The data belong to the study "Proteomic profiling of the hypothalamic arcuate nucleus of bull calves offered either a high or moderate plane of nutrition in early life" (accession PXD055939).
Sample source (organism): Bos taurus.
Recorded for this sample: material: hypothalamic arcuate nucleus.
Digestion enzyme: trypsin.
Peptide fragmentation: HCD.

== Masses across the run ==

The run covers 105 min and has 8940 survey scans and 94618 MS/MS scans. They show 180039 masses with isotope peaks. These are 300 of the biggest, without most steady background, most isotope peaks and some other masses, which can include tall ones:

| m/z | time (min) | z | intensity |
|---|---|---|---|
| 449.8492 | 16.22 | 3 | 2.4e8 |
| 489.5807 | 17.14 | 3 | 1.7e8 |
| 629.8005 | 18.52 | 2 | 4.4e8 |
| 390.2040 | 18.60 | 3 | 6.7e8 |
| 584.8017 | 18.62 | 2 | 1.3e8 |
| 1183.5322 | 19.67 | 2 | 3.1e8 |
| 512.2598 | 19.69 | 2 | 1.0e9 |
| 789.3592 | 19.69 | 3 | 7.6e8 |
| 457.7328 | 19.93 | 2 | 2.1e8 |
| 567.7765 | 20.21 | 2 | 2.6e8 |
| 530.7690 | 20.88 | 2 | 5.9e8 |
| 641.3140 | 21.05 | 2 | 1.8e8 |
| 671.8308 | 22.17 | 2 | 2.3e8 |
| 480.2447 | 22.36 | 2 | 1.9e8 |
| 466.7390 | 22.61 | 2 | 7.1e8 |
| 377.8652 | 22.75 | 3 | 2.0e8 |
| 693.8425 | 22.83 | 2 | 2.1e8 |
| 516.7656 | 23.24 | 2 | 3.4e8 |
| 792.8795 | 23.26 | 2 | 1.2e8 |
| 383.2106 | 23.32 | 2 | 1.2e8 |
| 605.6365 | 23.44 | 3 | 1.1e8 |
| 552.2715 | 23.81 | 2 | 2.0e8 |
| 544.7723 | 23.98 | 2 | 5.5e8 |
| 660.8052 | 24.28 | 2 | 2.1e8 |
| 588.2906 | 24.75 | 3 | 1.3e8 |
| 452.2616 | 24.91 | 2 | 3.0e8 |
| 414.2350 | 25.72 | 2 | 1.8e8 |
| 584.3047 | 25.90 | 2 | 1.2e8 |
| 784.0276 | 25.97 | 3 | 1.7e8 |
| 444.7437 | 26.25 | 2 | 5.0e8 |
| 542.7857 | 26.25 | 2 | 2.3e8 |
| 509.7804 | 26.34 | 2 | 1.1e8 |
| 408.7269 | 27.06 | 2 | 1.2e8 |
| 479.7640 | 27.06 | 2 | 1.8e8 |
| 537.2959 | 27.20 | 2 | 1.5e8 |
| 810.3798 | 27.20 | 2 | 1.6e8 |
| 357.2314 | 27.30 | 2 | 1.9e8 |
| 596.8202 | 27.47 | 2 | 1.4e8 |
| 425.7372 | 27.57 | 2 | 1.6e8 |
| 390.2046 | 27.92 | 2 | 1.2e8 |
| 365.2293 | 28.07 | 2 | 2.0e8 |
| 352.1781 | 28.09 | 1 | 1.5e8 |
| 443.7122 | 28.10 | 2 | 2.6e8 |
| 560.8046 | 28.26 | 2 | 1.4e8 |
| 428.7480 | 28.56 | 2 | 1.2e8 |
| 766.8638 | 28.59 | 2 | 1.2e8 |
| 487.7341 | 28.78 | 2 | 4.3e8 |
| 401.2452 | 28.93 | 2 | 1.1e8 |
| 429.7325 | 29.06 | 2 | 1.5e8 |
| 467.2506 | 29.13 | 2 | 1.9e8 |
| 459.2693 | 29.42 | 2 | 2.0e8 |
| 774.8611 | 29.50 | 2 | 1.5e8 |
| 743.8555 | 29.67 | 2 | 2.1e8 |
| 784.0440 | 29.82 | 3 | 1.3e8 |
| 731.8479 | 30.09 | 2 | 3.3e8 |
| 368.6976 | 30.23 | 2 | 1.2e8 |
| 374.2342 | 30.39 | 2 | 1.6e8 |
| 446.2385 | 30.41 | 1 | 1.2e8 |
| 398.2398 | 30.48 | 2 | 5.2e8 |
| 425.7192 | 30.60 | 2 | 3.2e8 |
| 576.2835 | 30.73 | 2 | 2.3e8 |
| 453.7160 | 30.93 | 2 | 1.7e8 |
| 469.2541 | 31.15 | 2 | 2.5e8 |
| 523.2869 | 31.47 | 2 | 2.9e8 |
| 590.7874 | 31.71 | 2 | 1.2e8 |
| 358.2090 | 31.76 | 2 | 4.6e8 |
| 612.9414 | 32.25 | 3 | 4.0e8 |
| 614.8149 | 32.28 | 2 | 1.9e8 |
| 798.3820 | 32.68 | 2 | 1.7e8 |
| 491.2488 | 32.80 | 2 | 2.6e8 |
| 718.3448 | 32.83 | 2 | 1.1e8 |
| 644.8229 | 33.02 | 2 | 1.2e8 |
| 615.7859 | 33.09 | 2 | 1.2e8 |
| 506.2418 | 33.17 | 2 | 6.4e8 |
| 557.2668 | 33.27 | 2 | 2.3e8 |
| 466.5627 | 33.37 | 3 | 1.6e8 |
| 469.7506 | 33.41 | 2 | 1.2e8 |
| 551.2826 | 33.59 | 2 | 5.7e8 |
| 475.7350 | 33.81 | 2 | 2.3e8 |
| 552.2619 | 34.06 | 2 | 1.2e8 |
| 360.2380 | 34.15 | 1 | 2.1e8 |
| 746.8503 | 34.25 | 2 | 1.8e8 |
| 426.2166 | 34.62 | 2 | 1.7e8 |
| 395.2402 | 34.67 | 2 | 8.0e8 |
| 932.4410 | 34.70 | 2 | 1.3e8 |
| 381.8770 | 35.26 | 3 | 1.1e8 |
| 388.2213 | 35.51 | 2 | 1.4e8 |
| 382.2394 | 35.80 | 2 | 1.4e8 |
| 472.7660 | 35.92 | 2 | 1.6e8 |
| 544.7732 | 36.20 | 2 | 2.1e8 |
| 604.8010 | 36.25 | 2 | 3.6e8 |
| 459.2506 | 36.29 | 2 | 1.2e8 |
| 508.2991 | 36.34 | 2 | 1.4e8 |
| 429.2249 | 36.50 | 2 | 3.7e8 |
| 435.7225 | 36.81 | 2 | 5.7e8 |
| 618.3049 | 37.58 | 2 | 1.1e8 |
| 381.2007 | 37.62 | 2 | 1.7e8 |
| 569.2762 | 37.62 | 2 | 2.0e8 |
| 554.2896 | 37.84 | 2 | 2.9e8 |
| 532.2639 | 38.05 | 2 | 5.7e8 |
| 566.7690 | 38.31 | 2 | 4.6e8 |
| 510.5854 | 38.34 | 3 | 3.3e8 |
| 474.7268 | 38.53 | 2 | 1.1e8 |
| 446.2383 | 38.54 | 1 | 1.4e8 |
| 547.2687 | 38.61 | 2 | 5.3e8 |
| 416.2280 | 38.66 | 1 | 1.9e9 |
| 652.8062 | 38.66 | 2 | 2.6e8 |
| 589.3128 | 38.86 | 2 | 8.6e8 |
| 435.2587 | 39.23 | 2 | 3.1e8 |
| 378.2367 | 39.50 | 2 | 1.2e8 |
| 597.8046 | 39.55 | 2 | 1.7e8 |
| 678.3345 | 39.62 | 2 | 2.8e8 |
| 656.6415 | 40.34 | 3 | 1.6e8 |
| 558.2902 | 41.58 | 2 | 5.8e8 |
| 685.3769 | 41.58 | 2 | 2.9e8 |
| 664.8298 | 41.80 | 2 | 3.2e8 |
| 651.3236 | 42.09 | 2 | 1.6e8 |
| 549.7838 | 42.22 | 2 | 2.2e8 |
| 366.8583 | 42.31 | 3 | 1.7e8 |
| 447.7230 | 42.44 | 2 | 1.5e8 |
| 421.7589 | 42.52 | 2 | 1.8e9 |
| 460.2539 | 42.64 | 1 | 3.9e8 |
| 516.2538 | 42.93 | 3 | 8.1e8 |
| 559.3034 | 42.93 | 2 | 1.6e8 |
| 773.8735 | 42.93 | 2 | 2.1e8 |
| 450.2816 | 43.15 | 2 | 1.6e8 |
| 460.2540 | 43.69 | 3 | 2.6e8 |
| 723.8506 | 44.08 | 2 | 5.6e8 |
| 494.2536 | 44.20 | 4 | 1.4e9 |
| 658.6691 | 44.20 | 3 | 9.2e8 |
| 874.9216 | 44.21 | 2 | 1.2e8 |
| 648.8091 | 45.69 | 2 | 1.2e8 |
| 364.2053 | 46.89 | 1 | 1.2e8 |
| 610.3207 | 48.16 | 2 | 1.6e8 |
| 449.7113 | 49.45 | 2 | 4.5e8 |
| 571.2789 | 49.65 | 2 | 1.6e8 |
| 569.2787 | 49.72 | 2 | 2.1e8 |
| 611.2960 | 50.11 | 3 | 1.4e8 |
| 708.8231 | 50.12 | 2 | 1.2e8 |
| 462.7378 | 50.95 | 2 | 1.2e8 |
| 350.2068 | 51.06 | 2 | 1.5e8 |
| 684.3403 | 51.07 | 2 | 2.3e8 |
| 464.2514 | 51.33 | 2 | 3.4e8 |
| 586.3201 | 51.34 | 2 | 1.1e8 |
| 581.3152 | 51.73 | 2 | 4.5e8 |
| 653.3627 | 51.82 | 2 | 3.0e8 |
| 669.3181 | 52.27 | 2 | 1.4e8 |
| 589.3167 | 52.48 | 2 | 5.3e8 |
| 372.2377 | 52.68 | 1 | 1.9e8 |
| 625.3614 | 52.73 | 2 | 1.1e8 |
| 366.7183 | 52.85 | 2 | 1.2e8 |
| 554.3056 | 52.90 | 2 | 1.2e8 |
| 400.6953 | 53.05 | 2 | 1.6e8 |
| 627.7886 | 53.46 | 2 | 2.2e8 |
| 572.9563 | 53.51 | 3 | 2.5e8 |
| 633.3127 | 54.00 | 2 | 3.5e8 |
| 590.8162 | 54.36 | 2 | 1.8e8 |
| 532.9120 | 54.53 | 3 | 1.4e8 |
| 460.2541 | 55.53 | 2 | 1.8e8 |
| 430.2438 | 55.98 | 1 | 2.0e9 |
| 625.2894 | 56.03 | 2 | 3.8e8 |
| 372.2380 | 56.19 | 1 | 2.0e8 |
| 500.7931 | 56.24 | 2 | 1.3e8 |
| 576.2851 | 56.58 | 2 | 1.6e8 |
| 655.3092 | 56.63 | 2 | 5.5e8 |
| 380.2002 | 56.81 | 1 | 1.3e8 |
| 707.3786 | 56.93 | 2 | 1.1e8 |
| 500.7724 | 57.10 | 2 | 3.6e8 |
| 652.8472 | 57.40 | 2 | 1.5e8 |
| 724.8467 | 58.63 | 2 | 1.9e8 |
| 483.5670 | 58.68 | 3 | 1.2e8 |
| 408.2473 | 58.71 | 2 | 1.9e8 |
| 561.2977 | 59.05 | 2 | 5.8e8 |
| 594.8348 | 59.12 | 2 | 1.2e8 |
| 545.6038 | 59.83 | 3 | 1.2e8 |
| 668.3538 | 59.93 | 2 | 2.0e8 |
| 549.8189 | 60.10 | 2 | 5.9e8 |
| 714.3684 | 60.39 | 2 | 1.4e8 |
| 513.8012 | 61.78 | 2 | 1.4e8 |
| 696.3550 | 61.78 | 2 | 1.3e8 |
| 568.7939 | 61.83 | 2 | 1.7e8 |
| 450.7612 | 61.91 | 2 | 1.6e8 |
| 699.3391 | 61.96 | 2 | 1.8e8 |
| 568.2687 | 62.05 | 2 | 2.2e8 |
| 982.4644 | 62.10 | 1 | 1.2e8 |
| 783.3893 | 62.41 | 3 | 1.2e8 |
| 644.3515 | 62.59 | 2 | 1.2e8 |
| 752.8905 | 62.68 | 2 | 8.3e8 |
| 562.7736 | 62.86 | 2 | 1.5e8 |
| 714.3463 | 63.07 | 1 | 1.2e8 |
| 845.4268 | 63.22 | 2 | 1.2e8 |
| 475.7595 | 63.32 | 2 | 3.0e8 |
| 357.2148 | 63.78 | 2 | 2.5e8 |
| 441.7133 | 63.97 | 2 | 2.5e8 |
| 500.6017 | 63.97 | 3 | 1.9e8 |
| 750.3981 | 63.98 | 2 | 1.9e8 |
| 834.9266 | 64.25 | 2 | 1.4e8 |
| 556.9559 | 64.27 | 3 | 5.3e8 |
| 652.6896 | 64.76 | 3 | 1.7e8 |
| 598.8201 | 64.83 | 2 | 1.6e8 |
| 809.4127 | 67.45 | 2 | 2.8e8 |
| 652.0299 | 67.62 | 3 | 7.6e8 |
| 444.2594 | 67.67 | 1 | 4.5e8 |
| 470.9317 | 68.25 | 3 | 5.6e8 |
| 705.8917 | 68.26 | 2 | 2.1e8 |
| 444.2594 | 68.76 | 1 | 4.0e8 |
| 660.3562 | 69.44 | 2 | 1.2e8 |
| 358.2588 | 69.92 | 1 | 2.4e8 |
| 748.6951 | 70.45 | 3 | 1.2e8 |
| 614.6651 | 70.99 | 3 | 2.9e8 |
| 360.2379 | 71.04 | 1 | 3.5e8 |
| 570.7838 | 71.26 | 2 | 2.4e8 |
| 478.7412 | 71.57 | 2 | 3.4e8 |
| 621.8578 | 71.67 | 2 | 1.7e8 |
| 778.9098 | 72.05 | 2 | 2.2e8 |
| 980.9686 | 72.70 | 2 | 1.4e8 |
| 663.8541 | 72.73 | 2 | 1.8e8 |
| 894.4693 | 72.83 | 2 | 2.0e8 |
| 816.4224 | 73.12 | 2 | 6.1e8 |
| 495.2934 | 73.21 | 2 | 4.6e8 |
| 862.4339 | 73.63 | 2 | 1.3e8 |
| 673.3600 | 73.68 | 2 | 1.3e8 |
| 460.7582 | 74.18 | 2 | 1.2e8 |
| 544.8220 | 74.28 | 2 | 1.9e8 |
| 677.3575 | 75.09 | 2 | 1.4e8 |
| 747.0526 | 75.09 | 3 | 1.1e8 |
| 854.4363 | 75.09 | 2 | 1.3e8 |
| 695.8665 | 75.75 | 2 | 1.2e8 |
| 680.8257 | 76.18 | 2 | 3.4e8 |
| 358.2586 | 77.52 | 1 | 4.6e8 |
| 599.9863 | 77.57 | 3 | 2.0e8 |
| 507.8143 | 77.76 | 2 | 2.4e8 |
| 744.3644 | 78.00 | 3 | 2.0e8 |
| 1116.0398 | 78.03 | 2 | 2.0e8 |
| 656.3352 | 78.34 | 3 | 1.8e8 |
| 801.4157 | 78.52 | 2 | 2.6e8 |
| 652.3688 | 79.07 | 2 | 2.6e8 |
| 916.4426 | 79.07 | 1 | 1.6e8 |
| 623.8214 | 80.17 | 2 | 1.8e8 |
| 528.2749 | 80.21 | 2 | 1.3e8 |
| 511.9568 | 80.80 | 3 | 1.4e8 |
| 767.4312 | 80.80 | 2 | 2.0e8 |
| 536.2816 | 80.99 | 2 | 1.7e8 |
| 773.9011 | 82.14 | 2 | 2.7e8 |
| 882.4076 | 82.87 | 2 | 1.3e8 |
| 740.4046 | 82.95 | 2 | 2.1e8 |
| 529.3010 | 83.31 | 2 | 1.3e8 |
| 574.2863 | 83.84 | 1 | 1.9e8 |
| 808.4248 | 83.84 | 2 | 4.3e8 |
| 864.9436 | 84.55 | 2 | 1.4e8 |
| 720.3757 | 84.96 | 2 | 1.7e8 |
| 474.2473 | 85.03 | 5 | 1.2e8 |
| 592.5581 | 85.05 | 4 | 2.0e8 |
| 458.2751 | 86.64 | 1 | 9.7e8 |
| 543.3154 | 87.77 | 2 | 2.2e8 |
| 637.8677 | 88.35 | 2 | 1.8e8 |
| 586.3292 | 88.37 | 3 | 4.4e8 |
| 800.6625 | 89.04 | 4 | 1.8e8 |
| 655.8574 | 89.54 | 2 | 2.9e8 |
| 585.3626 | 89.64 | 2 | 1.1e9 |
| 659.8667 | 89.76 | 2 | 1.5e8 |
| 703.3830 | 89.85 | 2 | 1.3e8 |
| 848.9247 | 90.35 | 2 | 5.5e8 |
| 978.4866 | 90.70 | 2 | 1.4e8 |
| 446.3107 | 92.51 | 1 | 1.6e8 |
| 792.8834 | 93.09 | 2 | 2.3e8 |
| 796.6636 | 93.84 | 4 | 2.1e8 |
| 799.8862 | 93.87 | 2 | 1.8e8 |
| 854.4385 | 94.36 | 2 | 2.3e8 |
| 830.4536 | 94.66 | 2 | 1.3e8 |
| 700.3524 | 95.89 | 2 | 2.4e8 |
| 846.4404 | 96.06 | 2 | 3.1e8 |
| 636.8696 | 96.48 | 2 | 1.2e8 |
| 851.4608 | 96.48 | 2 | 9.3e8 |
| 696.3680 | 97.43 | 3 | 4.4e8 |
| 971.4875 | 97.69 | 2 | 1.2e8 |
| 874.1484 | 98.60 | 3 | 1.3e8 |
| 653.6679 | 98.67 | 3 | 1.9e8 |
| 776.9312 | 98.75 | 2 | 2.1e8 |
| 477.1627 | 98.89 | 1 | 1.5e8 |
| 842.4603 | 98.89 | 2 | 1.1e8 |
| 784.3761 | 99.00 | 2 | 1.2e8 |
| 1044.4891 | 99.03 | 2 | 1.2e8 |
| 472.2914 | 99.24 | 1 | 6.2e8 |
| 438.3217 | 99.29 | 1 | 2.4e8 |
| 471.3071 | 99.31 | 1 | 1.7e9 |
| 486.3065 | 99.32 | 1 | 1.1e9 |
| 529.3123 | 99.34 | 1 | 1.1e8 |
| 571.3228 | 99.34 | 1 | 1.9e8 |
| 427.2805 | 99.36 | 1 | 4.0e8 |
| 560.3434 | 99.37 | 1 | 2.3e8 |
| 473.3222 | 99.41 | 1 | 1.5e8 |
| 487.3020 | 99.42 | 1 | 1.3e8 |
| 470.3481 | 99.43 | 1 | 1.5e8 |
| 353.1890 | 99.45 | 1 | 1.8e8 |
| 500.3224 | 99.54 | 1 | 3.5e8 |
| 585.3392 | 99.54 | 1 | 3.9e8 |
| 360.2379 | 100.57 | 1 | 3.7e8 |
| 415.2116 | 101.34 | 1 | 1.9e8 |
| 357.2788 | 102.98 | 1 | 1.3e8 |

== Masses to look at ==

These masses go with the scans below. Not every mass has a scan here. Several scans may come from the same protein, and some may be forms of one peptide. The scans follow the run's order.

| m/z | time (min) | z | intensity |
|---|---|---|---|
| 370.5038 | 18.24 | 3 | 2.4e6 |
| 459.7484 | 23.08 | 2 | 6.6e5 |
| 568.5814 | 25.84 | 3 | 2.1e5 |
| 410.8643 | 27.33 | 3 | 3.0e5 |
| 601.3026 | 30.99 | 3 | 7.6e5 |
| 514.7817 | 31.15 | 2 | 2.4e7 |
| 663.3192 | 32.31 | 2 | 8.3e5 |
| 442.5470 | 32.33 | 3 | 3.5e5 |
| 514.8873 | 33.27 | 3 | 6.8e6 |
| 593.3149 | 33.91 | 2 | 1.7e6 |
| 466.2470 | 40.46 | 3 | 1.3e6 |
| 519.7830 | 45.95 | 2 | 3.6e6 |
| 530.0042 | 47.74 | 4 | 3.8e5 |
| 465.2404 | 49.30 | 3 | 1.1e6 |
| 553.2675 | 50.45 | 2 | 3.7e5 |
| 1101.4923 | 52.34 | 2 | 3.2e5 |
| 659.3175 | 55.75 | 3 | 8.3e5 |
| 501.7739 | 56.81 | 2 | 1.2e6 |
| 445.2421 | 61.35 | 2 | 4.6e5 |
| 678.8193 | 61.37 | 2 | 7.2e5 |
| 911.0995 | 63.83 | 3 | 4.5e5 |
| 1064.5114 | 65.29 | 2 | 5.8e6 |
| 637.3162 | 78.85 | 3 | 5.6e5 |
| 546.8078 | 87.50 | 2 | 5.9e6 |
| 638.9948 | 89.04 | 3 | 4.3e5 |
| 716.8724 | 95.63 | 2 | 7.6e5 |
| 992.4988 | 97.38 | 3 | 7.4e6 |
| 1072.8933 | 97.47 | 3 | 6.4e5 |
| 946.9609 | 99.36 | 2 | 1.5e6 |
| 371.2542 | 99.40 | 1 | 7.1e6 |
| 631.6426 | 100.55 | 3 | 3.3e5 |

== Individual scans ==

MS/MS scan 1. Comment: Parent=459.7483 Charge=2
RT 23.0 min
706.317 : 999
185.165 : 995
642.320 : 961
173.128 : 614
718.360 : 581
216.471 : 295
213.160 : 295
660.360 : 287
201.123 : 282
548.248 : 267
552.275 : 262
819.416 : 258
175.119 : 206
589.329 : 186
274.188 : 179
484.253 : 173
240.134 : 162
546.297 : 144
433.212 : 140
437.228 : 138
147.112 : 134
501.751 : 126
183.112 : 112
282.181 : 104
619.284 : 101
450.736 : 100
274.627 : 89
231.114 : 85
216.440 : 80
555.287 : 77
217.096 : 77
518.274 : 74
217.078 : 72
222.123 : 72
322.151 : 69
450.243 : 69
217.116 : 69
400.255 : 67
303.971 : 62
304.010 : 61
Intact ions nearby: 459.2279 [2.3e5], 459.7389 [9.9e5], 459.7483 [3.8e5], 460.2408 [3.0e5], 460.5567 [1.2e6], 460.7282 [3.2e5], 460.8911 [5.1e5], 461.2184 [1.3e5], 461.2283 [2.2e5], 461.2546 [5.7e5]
Putative IDs:
* VTEEAITR (prob. 98%)
Labelled peaks: 173.128: a(2), 175.119: y(1), 183.112: b(2)-H2O, 201.123: b(2), 450.736: p-H2O++, 589.329: y(5), 819.416: y(7)

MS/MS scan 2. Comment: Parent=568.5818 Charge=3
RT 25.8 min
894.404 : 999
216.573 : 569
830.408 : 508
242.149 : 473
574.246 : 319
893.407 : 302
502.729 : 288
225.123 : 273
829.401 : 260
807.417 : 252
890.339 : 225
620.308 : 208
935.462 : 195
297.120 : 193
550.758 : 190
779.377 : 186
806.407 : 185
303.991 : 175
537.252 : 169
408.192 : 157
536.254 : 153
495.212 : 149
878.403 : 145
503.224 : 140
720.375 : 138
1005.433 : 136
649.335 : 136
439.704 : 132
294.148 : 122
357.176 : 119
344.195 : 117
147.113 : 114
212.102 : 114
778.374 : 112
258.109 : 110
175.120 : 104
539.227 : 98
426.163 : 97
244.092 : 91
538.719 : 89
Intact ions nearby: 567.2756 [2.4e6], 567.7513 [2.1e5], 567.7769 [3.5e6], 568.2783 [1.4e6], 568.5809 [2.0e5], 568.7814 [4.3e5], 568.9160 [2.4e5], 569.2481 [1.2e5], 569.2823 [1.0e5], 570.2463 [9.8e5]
Putative IDs:
* EGQEIASVSDDHTC(cam)R (prob. 90%)
Labelled peaks: 175.120: y(1), 297.120: b(3)-H2O, 426.163: b(4)-H2O, 495.212: y(8)++, 538.719: y(9)++, 574.246: y(10)++, 890.339: y(7)

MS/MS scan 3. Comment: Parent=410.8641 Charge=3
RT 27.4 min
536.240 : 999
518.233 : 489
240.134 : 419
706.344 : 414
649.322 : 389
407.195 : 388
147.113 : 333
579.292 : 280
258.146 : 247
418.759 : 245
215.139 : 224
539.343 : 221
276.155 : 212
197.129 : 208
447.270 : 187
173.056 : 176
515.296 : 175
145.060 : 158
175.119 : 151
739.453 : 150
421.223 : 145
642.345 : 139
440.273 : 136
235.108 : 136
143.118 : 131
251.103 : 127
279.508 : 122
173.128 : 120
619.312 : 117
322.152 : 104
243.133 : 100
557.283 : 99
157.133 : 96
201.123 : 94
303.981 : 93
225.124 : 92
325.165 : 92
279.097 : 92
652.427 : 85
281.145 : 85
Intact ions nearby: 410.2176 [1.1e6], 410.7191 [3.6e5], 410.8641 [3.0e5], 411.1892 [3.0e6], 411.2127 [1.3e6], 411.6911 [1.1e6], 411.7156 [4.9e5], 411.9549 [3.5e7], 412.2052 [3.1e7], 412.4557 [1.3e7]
Putative IDs: no reliable match

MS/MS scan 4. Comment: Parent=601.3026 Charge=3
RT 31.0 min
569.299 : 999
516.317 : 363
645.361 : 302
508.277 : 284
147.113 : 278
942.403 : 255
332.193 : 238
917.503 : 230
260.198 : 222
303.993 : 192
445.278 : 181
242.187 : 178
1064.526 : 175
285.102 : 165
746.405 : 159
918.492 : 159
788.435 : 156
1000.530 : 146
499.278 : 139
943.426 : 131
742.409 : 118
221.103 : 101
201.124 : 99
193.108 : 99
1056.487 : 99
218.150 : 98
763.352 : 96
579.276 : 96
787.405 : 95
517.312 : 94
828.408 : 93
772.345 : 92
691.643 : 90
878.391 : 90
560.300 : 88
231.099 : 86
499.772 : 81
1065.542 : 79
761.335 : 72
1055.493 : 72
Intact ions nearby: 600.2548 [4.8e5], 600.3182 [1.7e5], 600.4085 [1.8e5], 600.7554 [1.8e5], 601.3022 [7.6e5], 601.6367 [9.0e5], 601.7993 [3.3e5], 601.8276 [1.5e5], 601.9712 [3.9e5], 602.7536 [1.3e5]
Putative IDs:
* KLPTEN(deam)GSNNTEALNAK (prob. 85%)
Labelled peaks: 147.113: y(1), 201.124: y(2)-NH3, 218.150: y(2), 242.187: b(2), 332.193: y(3), 445.278: y(4), 516.317: y(5), 579.276: b(11)++, 645.361: y(6), 746.405: y(7), 772.345: y(15)-NH3++, 828.408: b(8), 1056.487: b(10)

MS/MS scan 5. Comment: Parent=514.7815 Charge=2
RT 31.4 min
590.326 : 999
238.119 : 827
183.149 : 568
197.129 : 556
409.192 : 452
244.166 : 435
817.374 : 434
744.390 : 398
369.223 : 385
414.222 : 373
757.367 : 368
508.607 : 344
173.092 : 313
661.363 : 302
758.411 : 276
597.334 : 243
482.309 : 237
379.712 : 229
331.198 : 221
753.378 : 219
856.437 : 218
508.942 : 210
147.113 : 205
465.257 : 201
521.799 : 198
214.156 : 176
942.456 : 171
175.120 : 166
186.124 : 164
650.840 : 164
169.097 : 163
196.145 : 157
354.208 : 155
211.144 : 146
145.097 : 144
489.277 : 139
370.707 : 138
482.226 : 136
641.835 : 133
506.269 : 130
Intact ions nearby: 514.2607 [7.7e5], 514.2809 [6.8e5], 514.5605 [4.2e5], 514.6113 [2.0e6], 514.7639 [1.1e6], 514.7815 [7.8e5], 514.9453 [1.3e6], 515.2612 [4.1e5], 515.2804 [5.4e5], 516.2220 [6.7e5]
Putative IDs:
* C(cam)STILLHGK (prob. 60%)
Labelled peaks: 147.113: y(1), 186.124: y(2)-H2O, 506.269: p-NH3++
Likely co-fragmented peptide: TAVC(cam)DIPPR/2 at m/z 514.76, with 173.092: b(2), 175.120: y(1), 369.223: y(3), 482.309: y(4), 597.334: y(5), 757.367: y(6), 856.437: y(7)

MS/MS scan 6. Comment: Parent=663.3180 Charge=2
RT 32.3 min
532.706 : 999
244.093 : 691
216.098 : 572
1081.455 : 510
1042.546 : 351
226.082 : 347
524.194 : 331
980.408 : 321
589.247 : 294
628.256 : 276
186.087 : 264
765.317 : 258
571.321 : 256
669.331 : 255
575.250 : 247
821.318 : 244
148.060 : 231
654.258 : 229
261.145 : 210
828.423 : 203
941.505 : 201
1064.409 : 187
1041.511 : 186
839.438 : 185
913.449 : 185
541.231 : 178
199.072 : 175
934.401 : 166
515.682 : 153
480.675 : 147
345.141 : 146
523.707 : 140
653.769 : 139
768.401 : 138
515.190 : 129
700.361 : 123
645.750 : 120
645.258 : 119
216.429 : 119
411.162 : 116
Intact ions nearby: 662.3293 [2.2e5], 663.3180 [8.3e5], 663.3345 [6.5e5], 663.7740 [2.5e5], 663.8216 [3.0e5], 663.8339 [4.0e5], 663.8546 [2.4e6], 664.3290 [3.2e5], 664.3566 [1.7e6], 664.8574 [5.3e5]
Putative IDs:
* EEEVAVGEGPGPR (prob. 90%)
Labelled peaks: 669.331: y(7), 768.401: y(8), 839.438: y(9)
Likely co-fragmented peptide: ANVTLQEPQGAAK/2 at m/z 663.85, with 186.087: b(2), 571.321: y(6), 700.361: y(7), 828.423: y(8), 941.505: y(9), 1042.546: y(10)

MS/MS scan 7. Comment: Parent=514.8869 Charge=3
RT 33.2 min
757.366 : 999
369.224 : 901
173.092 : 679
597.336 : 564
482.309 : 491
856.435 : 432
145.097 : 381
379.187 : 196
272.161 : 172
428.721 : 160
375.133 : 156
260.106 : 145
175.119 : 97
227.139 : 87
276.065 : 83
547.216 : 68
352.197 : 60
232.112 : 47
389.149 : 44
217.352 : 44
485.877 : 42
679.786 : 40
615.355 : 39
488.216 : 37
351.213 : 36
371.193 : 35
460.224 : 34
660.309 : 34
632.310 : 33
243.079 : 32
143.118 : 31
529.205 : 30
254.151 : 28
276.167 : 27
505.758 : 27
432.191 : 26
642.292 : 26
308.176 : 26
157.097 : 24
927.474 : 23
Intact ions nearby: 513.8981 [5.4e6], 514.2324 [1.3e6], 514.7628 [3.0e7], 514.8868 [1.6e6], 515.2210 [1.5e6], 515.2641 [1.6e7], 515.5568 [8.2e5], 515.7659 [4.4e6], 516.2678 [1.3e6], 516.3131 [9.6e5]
Putative IDs:
* SPDC(cam)THDN(deam)PLETR (prob. 30%)
Labelled peaks: 157.097: a(2), 175.119: y(1), 276.167: y(2), 308.176: y(5)++, 485.877: y(12)+++, 597.336: y(5)-H2O, 679.786: y(11)++

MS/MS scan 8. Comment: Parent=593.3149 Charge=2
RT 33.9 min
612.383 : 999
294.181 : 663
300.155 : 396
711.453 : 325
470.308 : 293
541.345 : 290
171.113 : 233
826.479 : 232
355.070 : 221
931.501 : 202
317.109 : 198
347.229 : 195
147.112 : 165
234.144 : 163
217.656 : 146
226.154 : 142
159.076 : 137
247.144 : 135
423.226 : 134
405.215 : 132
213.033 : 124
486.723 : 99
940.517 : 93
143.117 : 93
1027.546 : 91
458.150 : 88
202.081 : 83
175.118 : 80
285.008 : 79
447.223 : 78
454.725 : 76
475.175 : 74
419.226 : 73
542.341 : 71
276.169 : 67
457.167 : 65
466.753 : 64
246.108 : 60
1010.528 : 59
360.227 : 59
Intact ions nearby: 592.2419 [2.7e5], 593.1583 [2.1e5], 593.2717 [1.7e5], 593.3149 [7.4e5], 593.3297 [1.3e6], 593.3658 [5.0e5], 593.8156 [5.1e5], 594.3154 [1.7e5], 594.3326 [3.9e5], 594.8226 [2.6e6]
Putative IDs:
* SASNDVAAPVVR (prob. 99%)
Labelled peaks: 143.117: internal-VA-CO, 159.076: b(2), 171.113: internal-VA, 175.118: y(1), 202.081: internal-SN, 246.108: b(3), 317.109: internal-SND, 457.167: b(5)-H2O, 458.150: b(5)-NH3, 470.308: y(4), 475.175: b(5), 541.345: y(5), 612.383: y(6), 711.453: y(7), 826.479: y(8), 940.517: y(9), 1010.528: y(10)-NH3, 1027.546: y(10)

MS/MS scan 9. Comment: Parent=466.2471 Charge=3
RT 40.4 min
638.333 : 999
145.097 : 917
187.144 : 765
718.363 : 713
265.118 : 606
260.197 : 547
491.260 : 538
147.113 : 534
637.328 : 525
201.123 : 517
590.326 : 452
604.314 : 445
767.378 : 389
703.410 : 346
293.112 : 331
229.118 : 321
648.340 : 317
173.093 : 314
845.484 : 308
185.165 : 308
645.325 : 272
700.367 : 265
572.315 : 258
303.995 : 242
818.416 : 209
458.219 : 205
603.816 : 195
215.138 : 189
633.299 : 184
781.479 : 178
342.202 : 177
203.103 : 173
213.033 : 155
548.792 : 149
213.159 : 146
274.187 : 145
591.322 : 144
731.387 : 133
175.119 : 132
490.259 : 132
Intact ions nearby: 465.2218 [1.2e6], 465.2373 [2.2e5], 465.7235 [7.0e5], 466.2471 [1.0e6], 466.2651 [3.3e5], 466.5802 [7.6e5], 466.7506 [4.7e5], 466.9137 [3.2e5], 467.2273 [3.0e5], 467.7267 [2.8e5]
Putative IDs:
* TAQNHPM(ox)LVELK (prob. 99%)
Labelled peaks: 145.097: a(2), 147.113: y(1), 173.093: b(2), 260.197: y(2), 342.202: internal-LVE, 548.792: y(9)++, 603.816: y(10)-H2O++, 604.314: y(10)-NH3++, 648.340: y(11)++, 731.387: y(6)-NH3, 781.479: y(7)-CH4SO, 845.484: y(7)

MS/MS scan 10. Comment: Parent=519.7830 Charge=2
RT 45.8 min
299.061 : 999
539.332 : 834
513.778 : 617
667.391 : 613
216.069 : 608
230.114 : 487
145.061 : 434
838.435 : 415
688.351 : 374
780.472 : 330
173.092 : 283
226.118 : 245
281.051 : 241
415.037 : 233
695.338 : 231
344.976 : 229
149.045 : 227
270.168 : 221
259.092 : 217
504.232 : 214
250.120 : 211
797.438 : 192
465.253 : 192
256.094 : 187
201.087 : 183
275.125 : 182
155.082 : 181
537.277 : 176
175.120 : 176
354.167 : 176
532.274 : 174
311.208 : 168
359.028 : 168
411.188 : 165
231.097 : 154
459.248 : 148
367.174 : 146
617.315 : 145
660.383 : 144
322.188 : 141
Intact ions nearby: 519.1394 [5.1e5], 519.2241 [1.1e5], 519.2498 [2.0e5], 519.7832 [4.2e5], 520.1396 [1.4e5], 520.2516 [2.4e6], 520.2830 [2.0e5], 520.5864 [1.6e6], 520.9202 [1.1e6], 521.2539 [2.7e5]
Putative IDs:
* EELGAPLGPR (prob. 90%)
Labelled peaks: 175.120: y(1), 226.118: internal-GAP, 231.097: a(2), 259.092: b(2), 270.168: y(5)++, 354.167: b(3)-H2O, 411.188: b(4)-H2O, 539.332: y(5), 667.391: y(7), 780.472: y(8)

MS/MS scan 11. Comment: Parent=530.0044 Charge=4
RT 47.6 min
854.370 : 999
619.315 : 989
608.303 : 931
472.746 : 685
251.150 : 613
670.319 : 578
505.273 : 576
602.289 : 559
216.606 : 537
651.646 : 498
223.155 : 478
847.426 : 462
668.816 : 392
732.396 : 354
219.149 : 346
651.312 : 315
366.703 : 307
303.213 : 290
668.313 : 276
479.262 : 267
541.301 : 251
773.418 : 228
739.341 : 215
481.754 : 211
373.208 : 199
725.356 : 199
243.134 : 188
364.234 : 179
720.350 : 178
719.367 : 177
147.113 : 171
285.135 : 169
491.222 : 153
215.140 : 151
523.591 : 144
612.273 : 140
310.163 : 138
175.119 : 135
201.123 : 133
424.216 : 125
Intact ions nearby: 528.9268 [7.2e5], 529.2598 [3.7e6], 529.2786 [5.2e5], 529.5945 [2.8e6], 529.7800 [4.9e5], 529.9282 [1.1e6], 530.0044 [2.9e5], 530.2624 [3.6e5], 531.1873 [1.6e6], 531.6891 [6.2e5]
Putative IDs: unassigned
Some peaks fit a peptide that may have been co-isolated: HLIDEMDLNSDRK/3 at m/z 529.26, with 147.113: y(1), 251.150: b(2), 303.213: y(2), 364.234: b(3), 479.262: b(4), 505.273: y(4), 608.303: b(5), 619.315: y(5), 732.396: y(6), 739.341: b(6), 847.426: y(7), 854.370: b(7)

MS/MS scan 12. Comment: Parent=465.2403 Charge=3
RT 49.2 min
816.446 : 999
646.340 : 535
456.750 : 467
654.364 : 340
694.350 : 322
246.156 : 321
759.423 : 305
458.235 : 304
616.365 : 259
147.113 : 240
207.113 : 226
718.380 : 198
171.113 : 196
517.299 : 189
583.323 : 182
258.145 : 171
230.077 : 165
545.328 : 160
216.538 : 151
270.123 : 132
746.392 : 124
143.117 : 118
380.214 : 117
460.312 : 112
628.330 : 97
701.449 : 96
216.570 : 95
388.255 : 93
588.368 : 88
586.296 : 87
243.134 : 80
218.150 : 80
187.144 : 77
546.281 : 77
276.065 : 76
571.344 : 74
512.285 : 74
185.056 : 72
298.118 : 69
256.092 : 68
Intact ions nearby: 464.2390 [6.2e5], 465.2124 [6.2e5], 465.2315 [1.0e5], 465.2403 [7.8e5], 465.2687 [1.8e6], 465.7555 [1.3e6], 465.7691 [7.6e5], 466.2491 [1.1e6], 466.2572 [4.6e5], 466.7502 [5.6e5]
Putative IDs:
* SLHDLQLEPDAR (prob. 45%)
Labelled peaks: 246.156: y(2), 458.235: y(4), 694.350: b(6)

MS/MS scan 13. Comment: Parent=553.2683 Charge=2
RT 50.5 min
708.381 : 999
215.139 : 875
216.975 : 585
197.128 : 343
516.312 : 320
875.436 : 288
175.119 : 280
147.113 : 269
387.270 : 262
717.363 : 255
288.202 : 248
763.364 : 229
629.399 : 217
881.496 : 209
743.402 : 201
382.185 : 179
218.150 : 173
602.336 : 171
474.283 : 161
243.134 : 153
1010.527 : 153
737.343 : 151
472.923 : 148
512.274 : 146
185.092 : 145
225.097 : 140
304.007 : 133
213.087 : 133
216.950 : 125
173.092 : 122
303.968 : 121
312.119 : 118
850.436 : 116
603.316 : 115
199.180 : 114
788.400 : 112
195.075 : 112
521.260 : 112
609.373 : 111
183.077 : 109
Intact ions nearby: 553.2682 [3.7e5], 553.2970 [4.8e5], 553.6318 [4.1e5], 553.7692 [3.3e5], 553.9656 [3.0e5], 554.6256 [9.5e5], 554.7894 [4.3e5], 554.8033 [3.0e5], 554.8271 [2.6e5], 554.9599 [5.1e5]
Putative IDs:
* ETSADQWLR (prob. 99%)
Labelled peaks: 175.119: y(1), 213.087: b(2)-H2O, 288.202: y(2), 474.283: y(3), 602.336: y(4), 717.363: y(5), 788.400: y(6), 875.436: y(7)

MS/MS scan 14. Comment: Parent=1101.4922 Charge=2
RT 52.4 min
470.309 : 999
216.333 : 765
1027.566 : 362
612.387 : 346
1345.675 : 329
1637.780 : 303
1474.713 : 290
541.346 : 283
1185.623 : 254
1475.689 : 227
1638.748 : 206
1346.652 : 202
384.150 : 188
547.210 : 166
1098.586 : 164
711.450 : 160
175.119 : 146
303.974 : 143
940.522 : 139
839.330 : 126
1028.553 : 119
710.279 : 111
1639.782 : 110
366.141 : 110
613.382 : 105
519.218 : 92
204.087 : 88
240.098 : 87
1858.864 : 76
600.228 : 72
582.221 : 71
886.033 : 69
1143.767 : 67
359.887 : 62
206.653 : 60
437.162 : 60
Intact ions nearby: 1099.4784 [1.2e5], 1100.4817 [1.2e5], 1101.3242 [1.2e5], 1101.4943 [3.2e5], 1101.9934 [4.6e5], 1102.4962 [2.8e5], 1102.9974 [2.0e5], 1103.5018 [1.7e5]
Relative to scan 8, this peptide measures about 1016.35 Da heavier. Shared peaks include scan 8's y(1), y(4), y(5), y(6), y(7), y(9) and y(10).
Putative IDs:
* EQSGYYEC(cam)SASNDVAAPVVR (prob. 99%)
Labelled peaks: 175.119: y(1), 240.098: b(2)-H2O, 384.150: b(4)-H2O, 470.309: y(4), 541.346: y(5), 547.210: b(5)-H2O, 612.387: y(6), 710.279: b(6)-H2O, 711.450: y(7), 839.330: b(7)-H2O, 940.522: y(9), 1027.566: y(10), 1098.586: y(11), 1185.623: y(12), 1345.675: y(13), 1474.713: y(14), 1637.780: y(15)

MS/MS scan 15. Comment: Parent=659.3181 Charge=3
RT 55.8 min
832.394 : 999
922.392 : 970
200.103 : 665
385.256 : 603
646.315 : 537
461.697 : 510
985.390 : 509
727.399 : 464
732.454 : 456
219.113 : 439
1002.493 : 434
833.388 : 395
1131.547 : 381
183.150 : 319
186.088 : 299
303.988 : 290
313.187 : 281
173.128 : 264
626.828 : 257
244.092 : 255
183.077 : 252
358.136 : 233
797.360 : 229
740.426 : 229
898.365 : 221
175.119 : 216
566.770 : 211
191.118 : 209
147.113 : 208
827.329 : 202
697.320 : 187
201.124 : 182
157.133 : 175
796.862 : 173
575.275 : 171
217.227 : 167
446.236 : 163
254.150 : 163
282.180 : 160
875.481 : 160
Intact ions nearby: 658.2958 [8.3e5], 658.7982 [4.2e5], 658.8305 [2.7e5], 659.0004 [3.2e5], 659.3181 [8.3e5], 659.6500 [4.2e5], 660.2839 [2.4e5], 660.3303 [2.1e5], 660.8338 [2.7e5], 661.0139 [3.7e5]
Putative IDs:
* AQLAAEGDEEDDPHLPLR (prob. 90%)
Labelled peaks: 175.119: y(1), 183.077: b(2)-NH3, 200.103: b(2), 313.187: b(3), 385.256: y(3), 732.454: y(6), 796.862: y(14)++, 797.360: y(14)++ M+1

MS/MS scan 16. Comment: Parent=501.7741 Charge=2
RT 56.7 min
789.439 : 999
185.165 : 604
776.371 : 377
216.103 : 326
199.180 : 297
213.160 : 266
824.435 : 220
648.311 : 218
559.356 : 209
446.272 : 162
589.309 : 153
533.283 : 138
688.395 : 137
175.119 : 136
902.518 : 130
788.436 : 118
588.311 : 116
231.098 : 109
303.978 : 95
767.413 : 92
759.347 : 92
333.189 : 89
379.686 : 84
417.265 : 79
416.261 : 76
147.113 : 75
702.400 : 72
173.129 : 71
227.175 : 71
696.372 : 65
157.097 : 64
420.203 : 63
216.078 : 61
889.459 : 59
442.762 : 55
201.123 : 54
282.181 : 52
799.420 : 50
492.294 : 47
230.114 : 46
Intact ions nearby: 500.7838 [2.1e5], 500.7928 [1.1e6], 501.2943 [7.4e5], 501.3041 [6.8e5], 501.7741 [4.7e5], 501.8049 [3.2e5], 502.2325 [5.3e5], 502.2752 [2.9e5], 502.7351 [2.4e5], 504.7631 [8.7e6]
Putative IDs:
* LLQDIMNR (prob. 99%)
Labelled peaks: 175.119: y(1), 199.180: a(2), 227.175: b(2), 379.686: y(6)-H2O++, 420.203: y(3), 533.283: y(4), 648.311: y(5), 696.372: b(6)-H2O, 759.347: y(6)-NH3, 776.371: y(6), 889.459: y(7)
Likely co-fragmented peptide: VLTEIIASR/2 at m/z 501.30, with 213.160: b(2), 333.189: y(3), 446.272: y(4), 559.356: y(5), 688.395: y(6)

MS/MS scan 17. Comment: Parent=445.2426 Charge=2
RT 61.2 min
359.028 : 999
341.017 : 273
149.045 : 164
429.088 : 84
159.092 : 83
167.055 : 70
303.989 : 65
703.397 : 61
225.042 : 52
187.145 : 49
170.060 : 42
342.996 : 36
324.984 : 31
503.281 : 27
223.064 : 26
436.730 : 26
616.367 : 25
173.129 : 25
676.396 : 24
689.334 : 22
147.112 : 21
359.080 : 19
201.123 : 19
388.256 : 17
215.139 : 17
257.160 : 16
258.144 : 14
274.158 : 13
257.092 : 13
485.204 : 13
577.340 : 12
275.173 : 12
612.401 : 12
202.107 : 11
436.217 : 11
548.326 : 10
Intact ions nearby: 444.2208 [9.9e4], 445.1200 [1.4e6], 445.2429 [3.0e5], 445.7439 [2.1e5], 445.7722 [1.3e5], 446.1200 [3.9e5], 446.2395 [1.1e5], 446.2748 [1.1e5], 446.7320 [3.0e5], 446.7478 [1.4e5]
Putative IDs:
* WSIDLQK (prob. 90%)
Labelled peaks: 147.112: y(1), 159.092: imm(W), 257.160: y(2)-H2O, 258.144: y(2)-NH3, 275.173: y(2), 388.256: y(3), 436.730: p-NH3++, 503.281: y(4), 616.367: y(5), 703.397: y(6)

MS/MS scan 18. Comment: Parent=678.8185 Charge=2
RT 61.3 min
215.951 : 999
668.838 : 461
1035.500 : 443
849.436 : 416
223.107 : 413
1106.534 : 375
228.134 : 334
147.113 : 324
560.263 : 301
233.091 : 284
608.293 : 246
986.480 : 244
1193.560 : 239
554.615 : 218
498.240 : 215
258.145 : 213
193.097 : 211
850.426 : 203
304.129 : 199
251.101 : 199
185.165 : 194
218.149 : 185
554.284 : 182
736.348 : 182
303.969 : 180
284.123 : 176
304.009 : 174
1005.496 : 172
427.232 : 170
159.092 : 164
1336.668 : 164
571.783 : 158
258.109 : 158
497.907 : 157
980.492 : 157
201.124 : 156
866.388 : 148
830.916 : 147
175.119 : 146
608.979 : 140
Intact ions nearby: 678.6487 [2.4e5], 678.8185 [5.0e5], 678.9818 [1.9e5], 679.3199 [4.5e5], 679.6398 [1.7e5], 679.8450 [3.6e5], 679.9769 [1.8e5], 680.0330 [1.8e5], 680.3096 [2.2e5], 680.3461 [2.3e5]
Putative IDs:
* YSAGELQQMMAK (prob. 99%)
Labelled peaks: 147.113: y(1), 201.124: y(2)-NH3, 218.149: y(2), 223.107: a(2), 233.091: b(2)-H2O, 251.101: b(2), 258.109: internal-AGE, 304.129: b(3)-H2O, 608.293: y(5), 736.348: y(6), 849.436: y(7), 1035.500: y(9), 1106.534: y(10), 1193.560: y(11)

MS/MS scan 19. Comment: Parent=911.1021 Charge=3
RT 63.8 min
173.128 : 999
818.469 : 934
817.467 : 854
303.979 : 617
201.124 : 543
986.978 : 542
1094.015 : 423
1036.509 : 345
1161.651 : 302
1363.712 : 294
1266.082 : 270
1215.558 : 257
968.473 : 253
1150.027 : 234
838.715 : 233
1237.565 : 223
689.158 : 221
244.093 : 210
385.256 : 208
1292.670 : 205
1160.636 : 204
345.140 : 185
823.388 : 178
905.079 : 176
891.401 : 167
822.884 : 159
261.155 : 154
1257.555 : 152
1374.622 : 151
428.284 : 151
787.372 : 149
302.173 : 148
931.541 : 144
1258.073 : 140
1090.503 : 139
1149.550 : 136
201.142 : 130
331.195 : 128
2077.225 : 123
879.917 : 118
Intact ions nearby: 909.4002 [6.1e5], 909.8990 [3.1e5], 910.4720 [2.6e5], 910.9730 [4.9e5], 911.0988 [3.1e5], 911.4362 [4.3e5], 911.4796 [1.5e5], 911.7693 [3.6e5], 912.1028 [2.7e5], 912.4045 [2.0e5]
Putative IDs:
* SLTDQDVNTLAAQHFESQQDLENK (prob. 90%)
Labelled peaks: 173.128: a(2), 201.124: b(2), 244.093: internal-DQ, 261.155: y(2), 302.173: b(3), 787.372: y(13)++, 822.884: y(14)++, 823.388: y(14)++ M+1, 905.079: p-H2O+++, 986.978: y(17)++, 1036.509: y(18)++, 1090.503: y(9), 1094.015: y(19)++, 1149.550: y(20)-NH3++, 1215.558: y(21)++, 1237.565: y(10), 1257.555: y(22)-NH3++, 1266.082: y(22)++, 1374.622: y(11)
Likely co-fragmented peptide: AASDIAMTELPPTHPIR/2 at m/z 910.47, with 345.140: b(4), 385.256: y(3), 817.467: y(7), 1160.636: y(10)

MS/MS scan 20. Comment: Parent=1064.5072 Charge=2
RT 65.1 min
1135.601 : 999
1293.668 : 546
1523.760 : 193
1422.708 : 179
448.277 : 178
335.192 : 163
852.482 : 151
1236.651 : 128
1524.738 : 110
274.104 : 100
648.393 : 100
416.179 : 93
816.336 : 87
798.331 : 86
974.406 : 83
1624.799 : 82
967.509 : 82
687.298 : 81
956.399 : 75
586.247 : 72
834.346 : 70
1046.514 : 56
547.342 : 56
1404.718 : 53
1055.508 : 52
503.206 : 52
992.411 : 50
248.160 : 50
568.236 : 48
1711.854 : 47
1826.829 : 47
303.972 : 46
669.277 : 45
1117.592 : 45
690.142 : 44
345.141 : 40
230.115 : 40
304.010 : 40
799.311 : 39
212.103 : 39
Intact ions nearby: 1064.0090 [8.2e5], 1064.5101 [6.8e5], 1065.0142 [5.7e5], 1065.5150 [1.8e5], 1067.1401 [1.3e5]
Putative IDs: none found

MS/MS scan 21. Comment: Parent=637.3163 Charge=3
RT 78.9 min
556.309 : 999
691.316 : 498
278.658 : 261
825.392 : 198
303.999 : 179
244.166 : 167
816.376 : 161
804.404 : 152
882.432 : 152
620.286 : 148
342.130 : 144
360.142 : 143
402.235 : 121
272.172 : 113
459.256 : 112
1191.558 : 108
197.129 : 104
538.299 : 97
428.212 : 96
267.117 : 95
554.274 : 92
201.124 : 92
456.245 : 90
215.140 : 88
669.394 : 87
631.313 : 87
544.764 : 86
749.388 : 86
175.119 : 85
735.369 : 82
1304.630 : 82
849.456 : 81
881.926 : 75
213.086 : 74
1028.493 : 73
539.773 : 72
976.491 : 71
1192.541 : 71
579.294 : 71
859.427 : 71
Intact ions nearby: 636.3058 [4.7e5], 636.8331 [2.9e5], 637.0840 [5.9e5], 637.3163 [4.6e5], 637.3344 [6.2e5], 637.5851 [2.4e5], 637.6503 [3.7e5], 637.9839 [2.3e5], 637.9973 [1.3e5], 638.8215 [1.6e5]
Putative IDs:
* SSHTWVALSHIAGLC(cam)N(deam)R (prob. 85%)
Labelled peaks: 175.119: y(1), 544.764: b(10)-H2O++, 579.294: y(15)+++, 620.286: y(5), 631.313: p-H2O+++, 691.316: y(6), 749.388: y(13)++, 804.404: y(7), 859.427: y(15)-H2O++, 882.432: b(8), 1028.493: y(9)

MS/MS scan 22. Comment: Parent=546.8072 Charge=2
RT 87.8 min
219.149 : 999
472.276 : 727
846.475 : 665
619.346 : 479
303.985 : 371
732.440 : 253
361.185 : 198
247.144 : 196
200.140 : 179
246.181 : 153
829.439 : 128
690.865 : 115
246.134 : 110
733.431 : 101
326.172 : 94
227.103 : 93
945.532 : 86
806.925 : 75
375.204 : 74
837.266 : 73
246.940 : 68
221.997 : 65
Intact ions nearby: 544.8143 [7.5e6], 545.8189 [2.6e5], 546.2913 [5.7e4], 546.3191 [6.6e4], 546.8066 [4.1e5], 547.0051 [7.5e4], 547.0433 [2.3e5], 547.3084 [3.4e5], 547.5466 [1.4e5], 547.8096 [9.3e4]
Putative IDs:
* FVNLFPEVK (prob. 99%)
Labelled peaks: 219.149: a(2), 227.103: internal-PE, 246.181: y(2), 247.144: b(2), 326.172: internal-PEV, 361.185: b(3), 375.204: internal-NLF, 472.276: y(4), 619.346: y(5), 732.440: y(6), 829.439: b(7)-H2O, 846.475: y(7), 945.532: y(8)

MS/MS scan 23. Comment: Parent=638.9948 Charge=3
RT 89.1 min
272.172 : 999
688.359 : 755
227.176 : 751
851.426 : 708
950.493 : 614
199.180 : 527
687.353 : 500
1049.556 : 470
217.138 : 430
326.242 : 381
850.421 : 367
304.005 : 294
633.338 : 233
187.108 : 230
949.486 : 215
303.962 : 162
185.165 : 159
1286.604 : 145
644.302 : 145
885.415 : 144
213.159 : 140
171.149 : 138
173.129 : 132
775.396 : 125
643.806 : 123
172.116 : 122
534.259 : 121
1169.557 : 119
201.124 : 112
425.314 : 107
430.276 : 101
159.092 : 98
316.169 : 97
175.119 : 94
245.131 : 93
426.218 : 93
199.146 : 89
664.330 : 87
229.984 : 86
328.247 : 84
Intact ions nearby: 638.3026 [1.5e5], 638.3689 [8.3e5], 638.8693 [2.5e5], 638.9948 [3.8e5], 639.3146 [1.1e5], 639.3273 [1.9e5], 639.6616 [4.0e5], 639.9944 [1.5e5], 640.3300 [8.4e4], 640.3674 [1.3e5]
Putative IDs:
* VLEGHSDFINGLVFDPR (prob. 90%)
Labelled peaks: 175.119: y(1), 185.165: a(2), 213.159: b(2), 272.172: y(2), 534.259: y(4), 633.338: y(5), 885.415: b(8), 1169.557: b(11)
Likely co-fragmented peptide: LLVVYPWTQR/2 at m/z 637.87, with 227.176: b(2), 326.242: b(3), 425.314: b(4), 687.353: y(5), 850.421: y(6), 949.486: y(7)

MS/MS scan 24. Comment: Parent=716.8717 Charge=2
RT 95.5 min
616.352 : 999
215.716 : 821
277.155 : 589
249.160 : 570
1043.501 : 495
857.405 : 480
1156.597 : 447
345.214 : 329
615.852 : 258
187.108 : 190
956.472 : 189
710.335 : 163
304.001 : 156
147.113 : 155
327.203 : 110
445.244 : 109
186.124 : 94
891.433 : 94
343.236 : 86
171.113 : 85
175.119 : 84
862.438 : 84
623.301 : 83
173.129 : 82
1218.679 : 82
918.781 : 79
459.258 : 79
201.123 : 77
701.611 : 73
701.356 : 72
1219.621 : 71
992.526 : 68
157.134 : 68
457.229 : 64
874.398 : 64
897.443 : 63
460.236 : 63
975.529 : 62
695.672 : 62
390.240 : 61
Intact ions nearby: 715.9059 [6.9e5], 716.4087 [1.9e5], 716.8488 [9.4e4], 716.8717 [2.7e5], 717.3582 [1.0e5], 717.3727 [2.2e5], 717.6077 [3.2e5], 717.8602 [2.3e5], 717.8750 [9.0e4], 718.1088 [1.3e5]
Putative IDs:
* YLLSVFSYDPTK (prob. 99%)
Labelled peaks: 147.113: y(1), 173.129: internal-LS-CO, 187.108: internal-SV, 201.123: internal-LS, 249.160: a(2), 277.155: b(2), 327.203: y(3)-H2O, 345.214: y(3), 390.240: b(3), 459.258: b(4)-H2O, 460.236: y(4), 623.301: y(5), 710.335: y(6), 857.405: y(7), 956.472: y(8), 1043.501: y(9), 1156.597: y(10)

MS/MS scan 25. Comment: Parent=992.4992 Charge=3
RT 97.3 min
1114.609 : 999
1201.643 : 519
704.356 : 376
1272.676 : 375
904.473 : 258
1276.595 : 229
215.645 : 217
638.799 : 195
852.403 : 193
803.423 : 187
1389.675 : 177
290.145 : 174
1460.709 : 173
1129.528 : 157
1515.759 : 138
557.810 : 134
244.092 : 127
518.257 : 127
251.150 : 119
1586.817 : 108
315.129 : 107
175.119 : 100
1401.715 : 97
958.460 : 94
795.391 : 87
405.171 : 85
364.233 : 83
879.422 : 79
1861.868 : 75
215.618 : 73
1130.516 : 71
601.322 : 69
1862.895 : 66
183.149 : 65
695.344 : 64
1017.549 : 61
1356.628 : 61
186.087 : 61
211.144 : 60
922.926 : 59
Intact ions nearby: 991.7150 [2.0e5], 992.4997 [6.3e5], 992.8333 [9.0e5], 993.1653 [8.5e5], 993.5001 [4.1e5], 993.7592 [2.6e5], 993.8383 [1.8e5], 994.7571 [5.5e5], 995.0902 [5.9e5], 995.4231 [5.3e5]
Putative IDs:
* LHLQSTDYGNFLANEASPLTVSVIDDR (prob. 99%)
Labelled peaks: 175.119: y(1), 183.149: internal-PL-CO, 186.087: internal-AN, 211.144: internal-PL, 244.092: internal-NE, 251.150: b(2), 290.145: y(2), 315.129: internal-ANE, 364.233: b(3), 405.171: y(3), 518.257: y(4), 557.810: y(10)++, 601.322: y(11)++, 638.799: b(11)++, 695.344: b(12)++, 704.356: y(6), 795.391: b(7), 803.423: y(7), 852.403: b(15)++, 904.473: y(8), 922.926: b(17)-NH3++, 958.460: b(8), 1017.549: y(9), 1114.609: y(10), 1129.528: b(10), 1201.643: y(11), 1272.676: y(12), 1276.595: b(11), 1389.675: b(12), 1401.715: y(13), 1460.709: b(13), 1515.759: y(14), 1861.868: b(17)

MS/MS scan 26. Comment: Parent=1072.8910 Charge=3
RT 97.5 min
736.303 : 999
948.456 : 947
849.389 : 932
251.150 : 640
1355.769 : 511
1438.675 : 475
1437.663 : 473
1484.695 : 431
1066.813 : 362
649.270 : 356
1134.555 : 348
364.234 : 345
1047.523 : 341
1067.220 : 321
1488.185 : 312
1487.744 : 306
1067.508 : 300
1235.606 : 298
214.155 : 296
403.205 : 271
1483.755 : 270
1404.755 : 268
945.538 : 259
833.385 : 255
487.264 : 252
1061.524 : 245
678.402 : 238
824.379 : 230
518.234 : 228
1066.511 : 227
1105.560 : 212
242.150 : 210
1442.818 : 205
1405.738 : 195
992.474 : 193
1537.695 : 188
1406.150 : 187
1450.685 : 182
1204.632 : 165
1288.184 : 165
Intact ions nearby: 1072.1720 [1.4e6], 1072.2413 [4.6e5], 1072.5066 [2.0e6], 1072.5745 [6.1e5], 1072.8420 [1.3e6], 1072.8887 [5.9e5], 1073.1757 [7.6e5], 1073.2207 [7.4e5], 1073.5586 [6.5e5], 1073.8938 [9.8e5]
Relative to scan 25, the neutral mass is about 241.18 Da heavier. Shared peaks include scan 25's b(2) and b(3). Moved by the same mass, divided by the ion's charge: that scan's y(6) to 945.538 (y(8) here), y(10)++ to 678.402 (y(12)++ here), y(11) to 1442.818 (y(13) here).
Putative IDs:
* LHLQSTDYGNFLANEASPLTVSVIDDRLK (prob. 60%)
Labelled peaks: 251.150: b(2), 364.234: b(3), 678.402: y(12)++, 945.538: y(8), 1067.220: p-NH3+++, 1442.818: y(13), 1483.755: y(27)++
Likely co-fragmented peptide: GIDVQQVSLVINYDLPTNR/2 at m/z 1072.57, with 487.264: y(4), 992.474: y(8), 1105.560: y(9), 1204.632: y(10), 1404.755: y(12)

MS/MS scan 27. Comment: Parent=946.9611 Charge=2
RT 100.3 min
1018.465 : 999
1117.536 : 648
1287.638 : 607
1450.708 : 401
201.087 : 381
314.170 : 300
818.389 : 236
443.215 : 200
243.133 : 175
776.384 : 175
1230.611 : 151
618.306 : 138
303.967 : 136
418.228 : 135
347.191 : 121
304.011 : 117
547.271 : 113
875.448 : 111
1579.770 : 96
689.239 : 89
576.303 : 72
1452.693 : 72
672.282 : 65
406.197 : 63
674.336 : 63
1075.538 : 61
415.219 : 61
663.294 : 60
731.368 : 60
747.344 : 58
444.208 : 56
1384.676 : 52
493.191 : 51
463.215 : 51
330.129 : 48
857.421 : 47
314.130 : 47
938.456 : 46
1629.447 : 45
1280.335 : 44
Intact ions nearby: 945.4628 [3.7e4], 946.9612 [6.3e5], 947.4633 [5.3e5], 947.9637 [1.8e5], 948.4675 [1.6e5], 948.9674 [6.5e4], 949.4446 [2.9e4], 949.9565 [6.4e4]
Putative IDs:
* AELEYGLVAEAEAEAAEK (prob. 99%)
Labelled peaks: 201.087: b(2), 243.133: internal-EL, 314.170: b(3), 330.129: internal-EAE, 347.191: y(3), 406.197: internal-LEY, 415.219: a(4), 418.228: y(4), 443.215: b(4), 463.215: internal-LEYG, 547.271: y(5), 618.306: y(6), 663.294: b(6), 747.344: y(7), 776.384: b(7), 818.389: y(8), 875.448: b(8), 938.456: p-NH3++, 1018.465: y(10), 1075.538: b(10), 1117.536: y(11), 1230.611: y(12), 1287.638: y(13), 1450.708: y(14)

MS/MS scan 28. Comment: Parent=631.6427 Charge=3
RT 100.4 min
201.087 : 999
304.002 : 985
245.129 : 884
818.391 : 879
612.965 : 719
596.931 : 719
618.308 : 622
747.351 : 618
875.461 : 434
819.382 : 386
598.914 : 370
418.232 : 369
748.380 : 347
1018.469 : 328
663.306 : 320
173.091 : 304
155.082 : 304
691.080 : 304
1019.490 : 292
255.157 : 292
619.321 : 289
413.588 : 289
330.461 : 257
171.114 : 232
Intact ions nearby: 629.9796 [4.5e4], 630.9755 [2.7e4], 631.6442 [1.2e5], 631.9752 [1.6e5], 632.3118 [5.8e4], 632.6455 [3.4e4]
Same neutral mass as scan 27, at another charge and at about the same time. The peaks in common include scan 27's b(2), b(6), b(8), y(4), y(6), y(7), y(8) and y(10).
Putative IDs:
* AELEYGLVAEAEAEAAEK (prob. 90%)
Labelled peaks: 171.114: internal-GL, 173.091: a(2), 201.087: b(2), 418.232: y(4), 618.308: y(6), 663.306: b(6), 747.351: y(7), 818.391: y(8), 875.461: b(8), 1018.469: y(10)

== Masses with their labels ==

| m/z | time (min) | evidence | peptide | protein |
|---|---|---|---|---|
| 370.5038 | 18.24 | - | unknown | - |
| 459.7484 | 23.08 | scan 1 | VTEEAITR | NRBP2 |
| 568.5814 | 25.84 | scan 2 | EGQEIASVSDDHTC(cam)R | NUP37 |
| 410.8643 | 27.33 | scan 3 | unknown | - |
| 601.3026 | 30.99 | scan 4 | KLPTEN(deam)GSNNTEALNAK | MYLK |
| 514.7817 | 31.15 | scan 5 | C(cam)STILLHGK (uncertain) | ATP1A3, if the peptide is right |
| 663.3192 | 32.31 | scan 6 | EEEVAVGEGPGPR | POMC |
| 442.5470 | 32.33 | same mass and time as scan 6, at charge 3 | EEEVAVGEGPGPR | POMC |
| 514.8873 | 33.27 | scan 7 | SPDC(cam)THDN(deam)PLETR (only a guess) | ATP1A3, if the peptide is right |
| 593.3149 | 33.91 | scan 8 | SASNDVAAPVVR | NTM |
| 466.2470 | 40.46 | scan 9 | TAQNHPM(ox)LVELK | LSM4 |
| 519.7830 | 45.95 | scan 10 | EELGAPLGPR | COL18A1 |
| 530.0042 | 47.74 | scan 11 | unknown | - |
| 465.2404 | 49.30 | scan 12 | SLHDLQLEPDAR (only a guess) | COL18A1, if the peptide is right |
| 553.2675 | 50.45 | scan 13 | ETSADQWLR | UQCC4 |
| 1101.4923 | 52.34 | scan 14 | EQSGYYEC(cam)SASNDVAAPVVR | NTM |
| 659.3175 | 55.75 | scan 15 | AQLAAEGDEEDDPHLPLR | UQCC4 |
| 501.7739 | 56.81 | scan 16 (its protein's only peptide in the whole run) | LLQDIMNR | GHRH (rests on one peptide) |
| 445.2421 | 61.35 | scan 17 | WSIDLQK | PDP1 |
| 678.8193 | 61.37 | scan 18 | YSAGELQQMMAK | CPT2 |
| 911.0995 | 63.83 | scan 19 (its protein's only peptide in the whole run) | SLTDQDVNTLAAQHFESQQDLENK | C5H12orf4 (rests on one peptide) |
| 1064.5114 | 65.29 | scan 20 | unknown | - |
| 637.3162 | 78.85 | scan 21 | SSHTWVALSHIAGLC(cam)N(deam)R | ATP1A3 |
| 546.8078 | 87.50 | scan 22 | FVNLFPEVK | AP2A2 |
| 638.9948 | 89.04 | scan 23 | VLEGHSDFINGLVFDPR | NUP37 |
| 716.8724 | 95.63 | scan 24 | YLLSVFSYDPTK | TPMT |
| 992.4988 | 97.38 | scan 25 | LHLQSTDYGNFLANEASPLTVSVIDDR | ATP6V0D1 |
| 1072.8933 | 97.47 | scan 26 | LHLQSTDYGNFLANEASPLTVSVIDDRLK (uncertain) | ATP6V0D1, if the peptide is right |
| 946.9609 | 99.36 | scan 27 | AELEYGLVAEAEAEAAEK | POMC |
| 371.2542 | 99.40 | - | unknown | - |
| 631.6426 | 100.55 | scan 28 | AELEYGLVAEAEAEAAEK | POMC |

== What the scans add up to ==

- Scans 2 and 23: 2 peptides of Nucleoporin Nup37 (NUP37, E1BD42). These scans cover residues 119-150 of its 336 residues.
- Scans 6, 27 and 28: 2 peptides of Pro-opiomelanocortin (POMC, P01190). These scans cover residues 106-118 and 196-213 of its 265 residues.
- Scans 8 and 14: 2 peptides of Neurotrimin (NTM, Q58DA5). These scans cover residues 194-213 of its 345 residues.
- Scans 13 and 15: 2 peptides of Ubiquinol-cytochrome c reductase complex assembly factor 4 (UQCC4, Q1ECT8). These scans cover residues 36-53 and 100-108 of its 135 residues.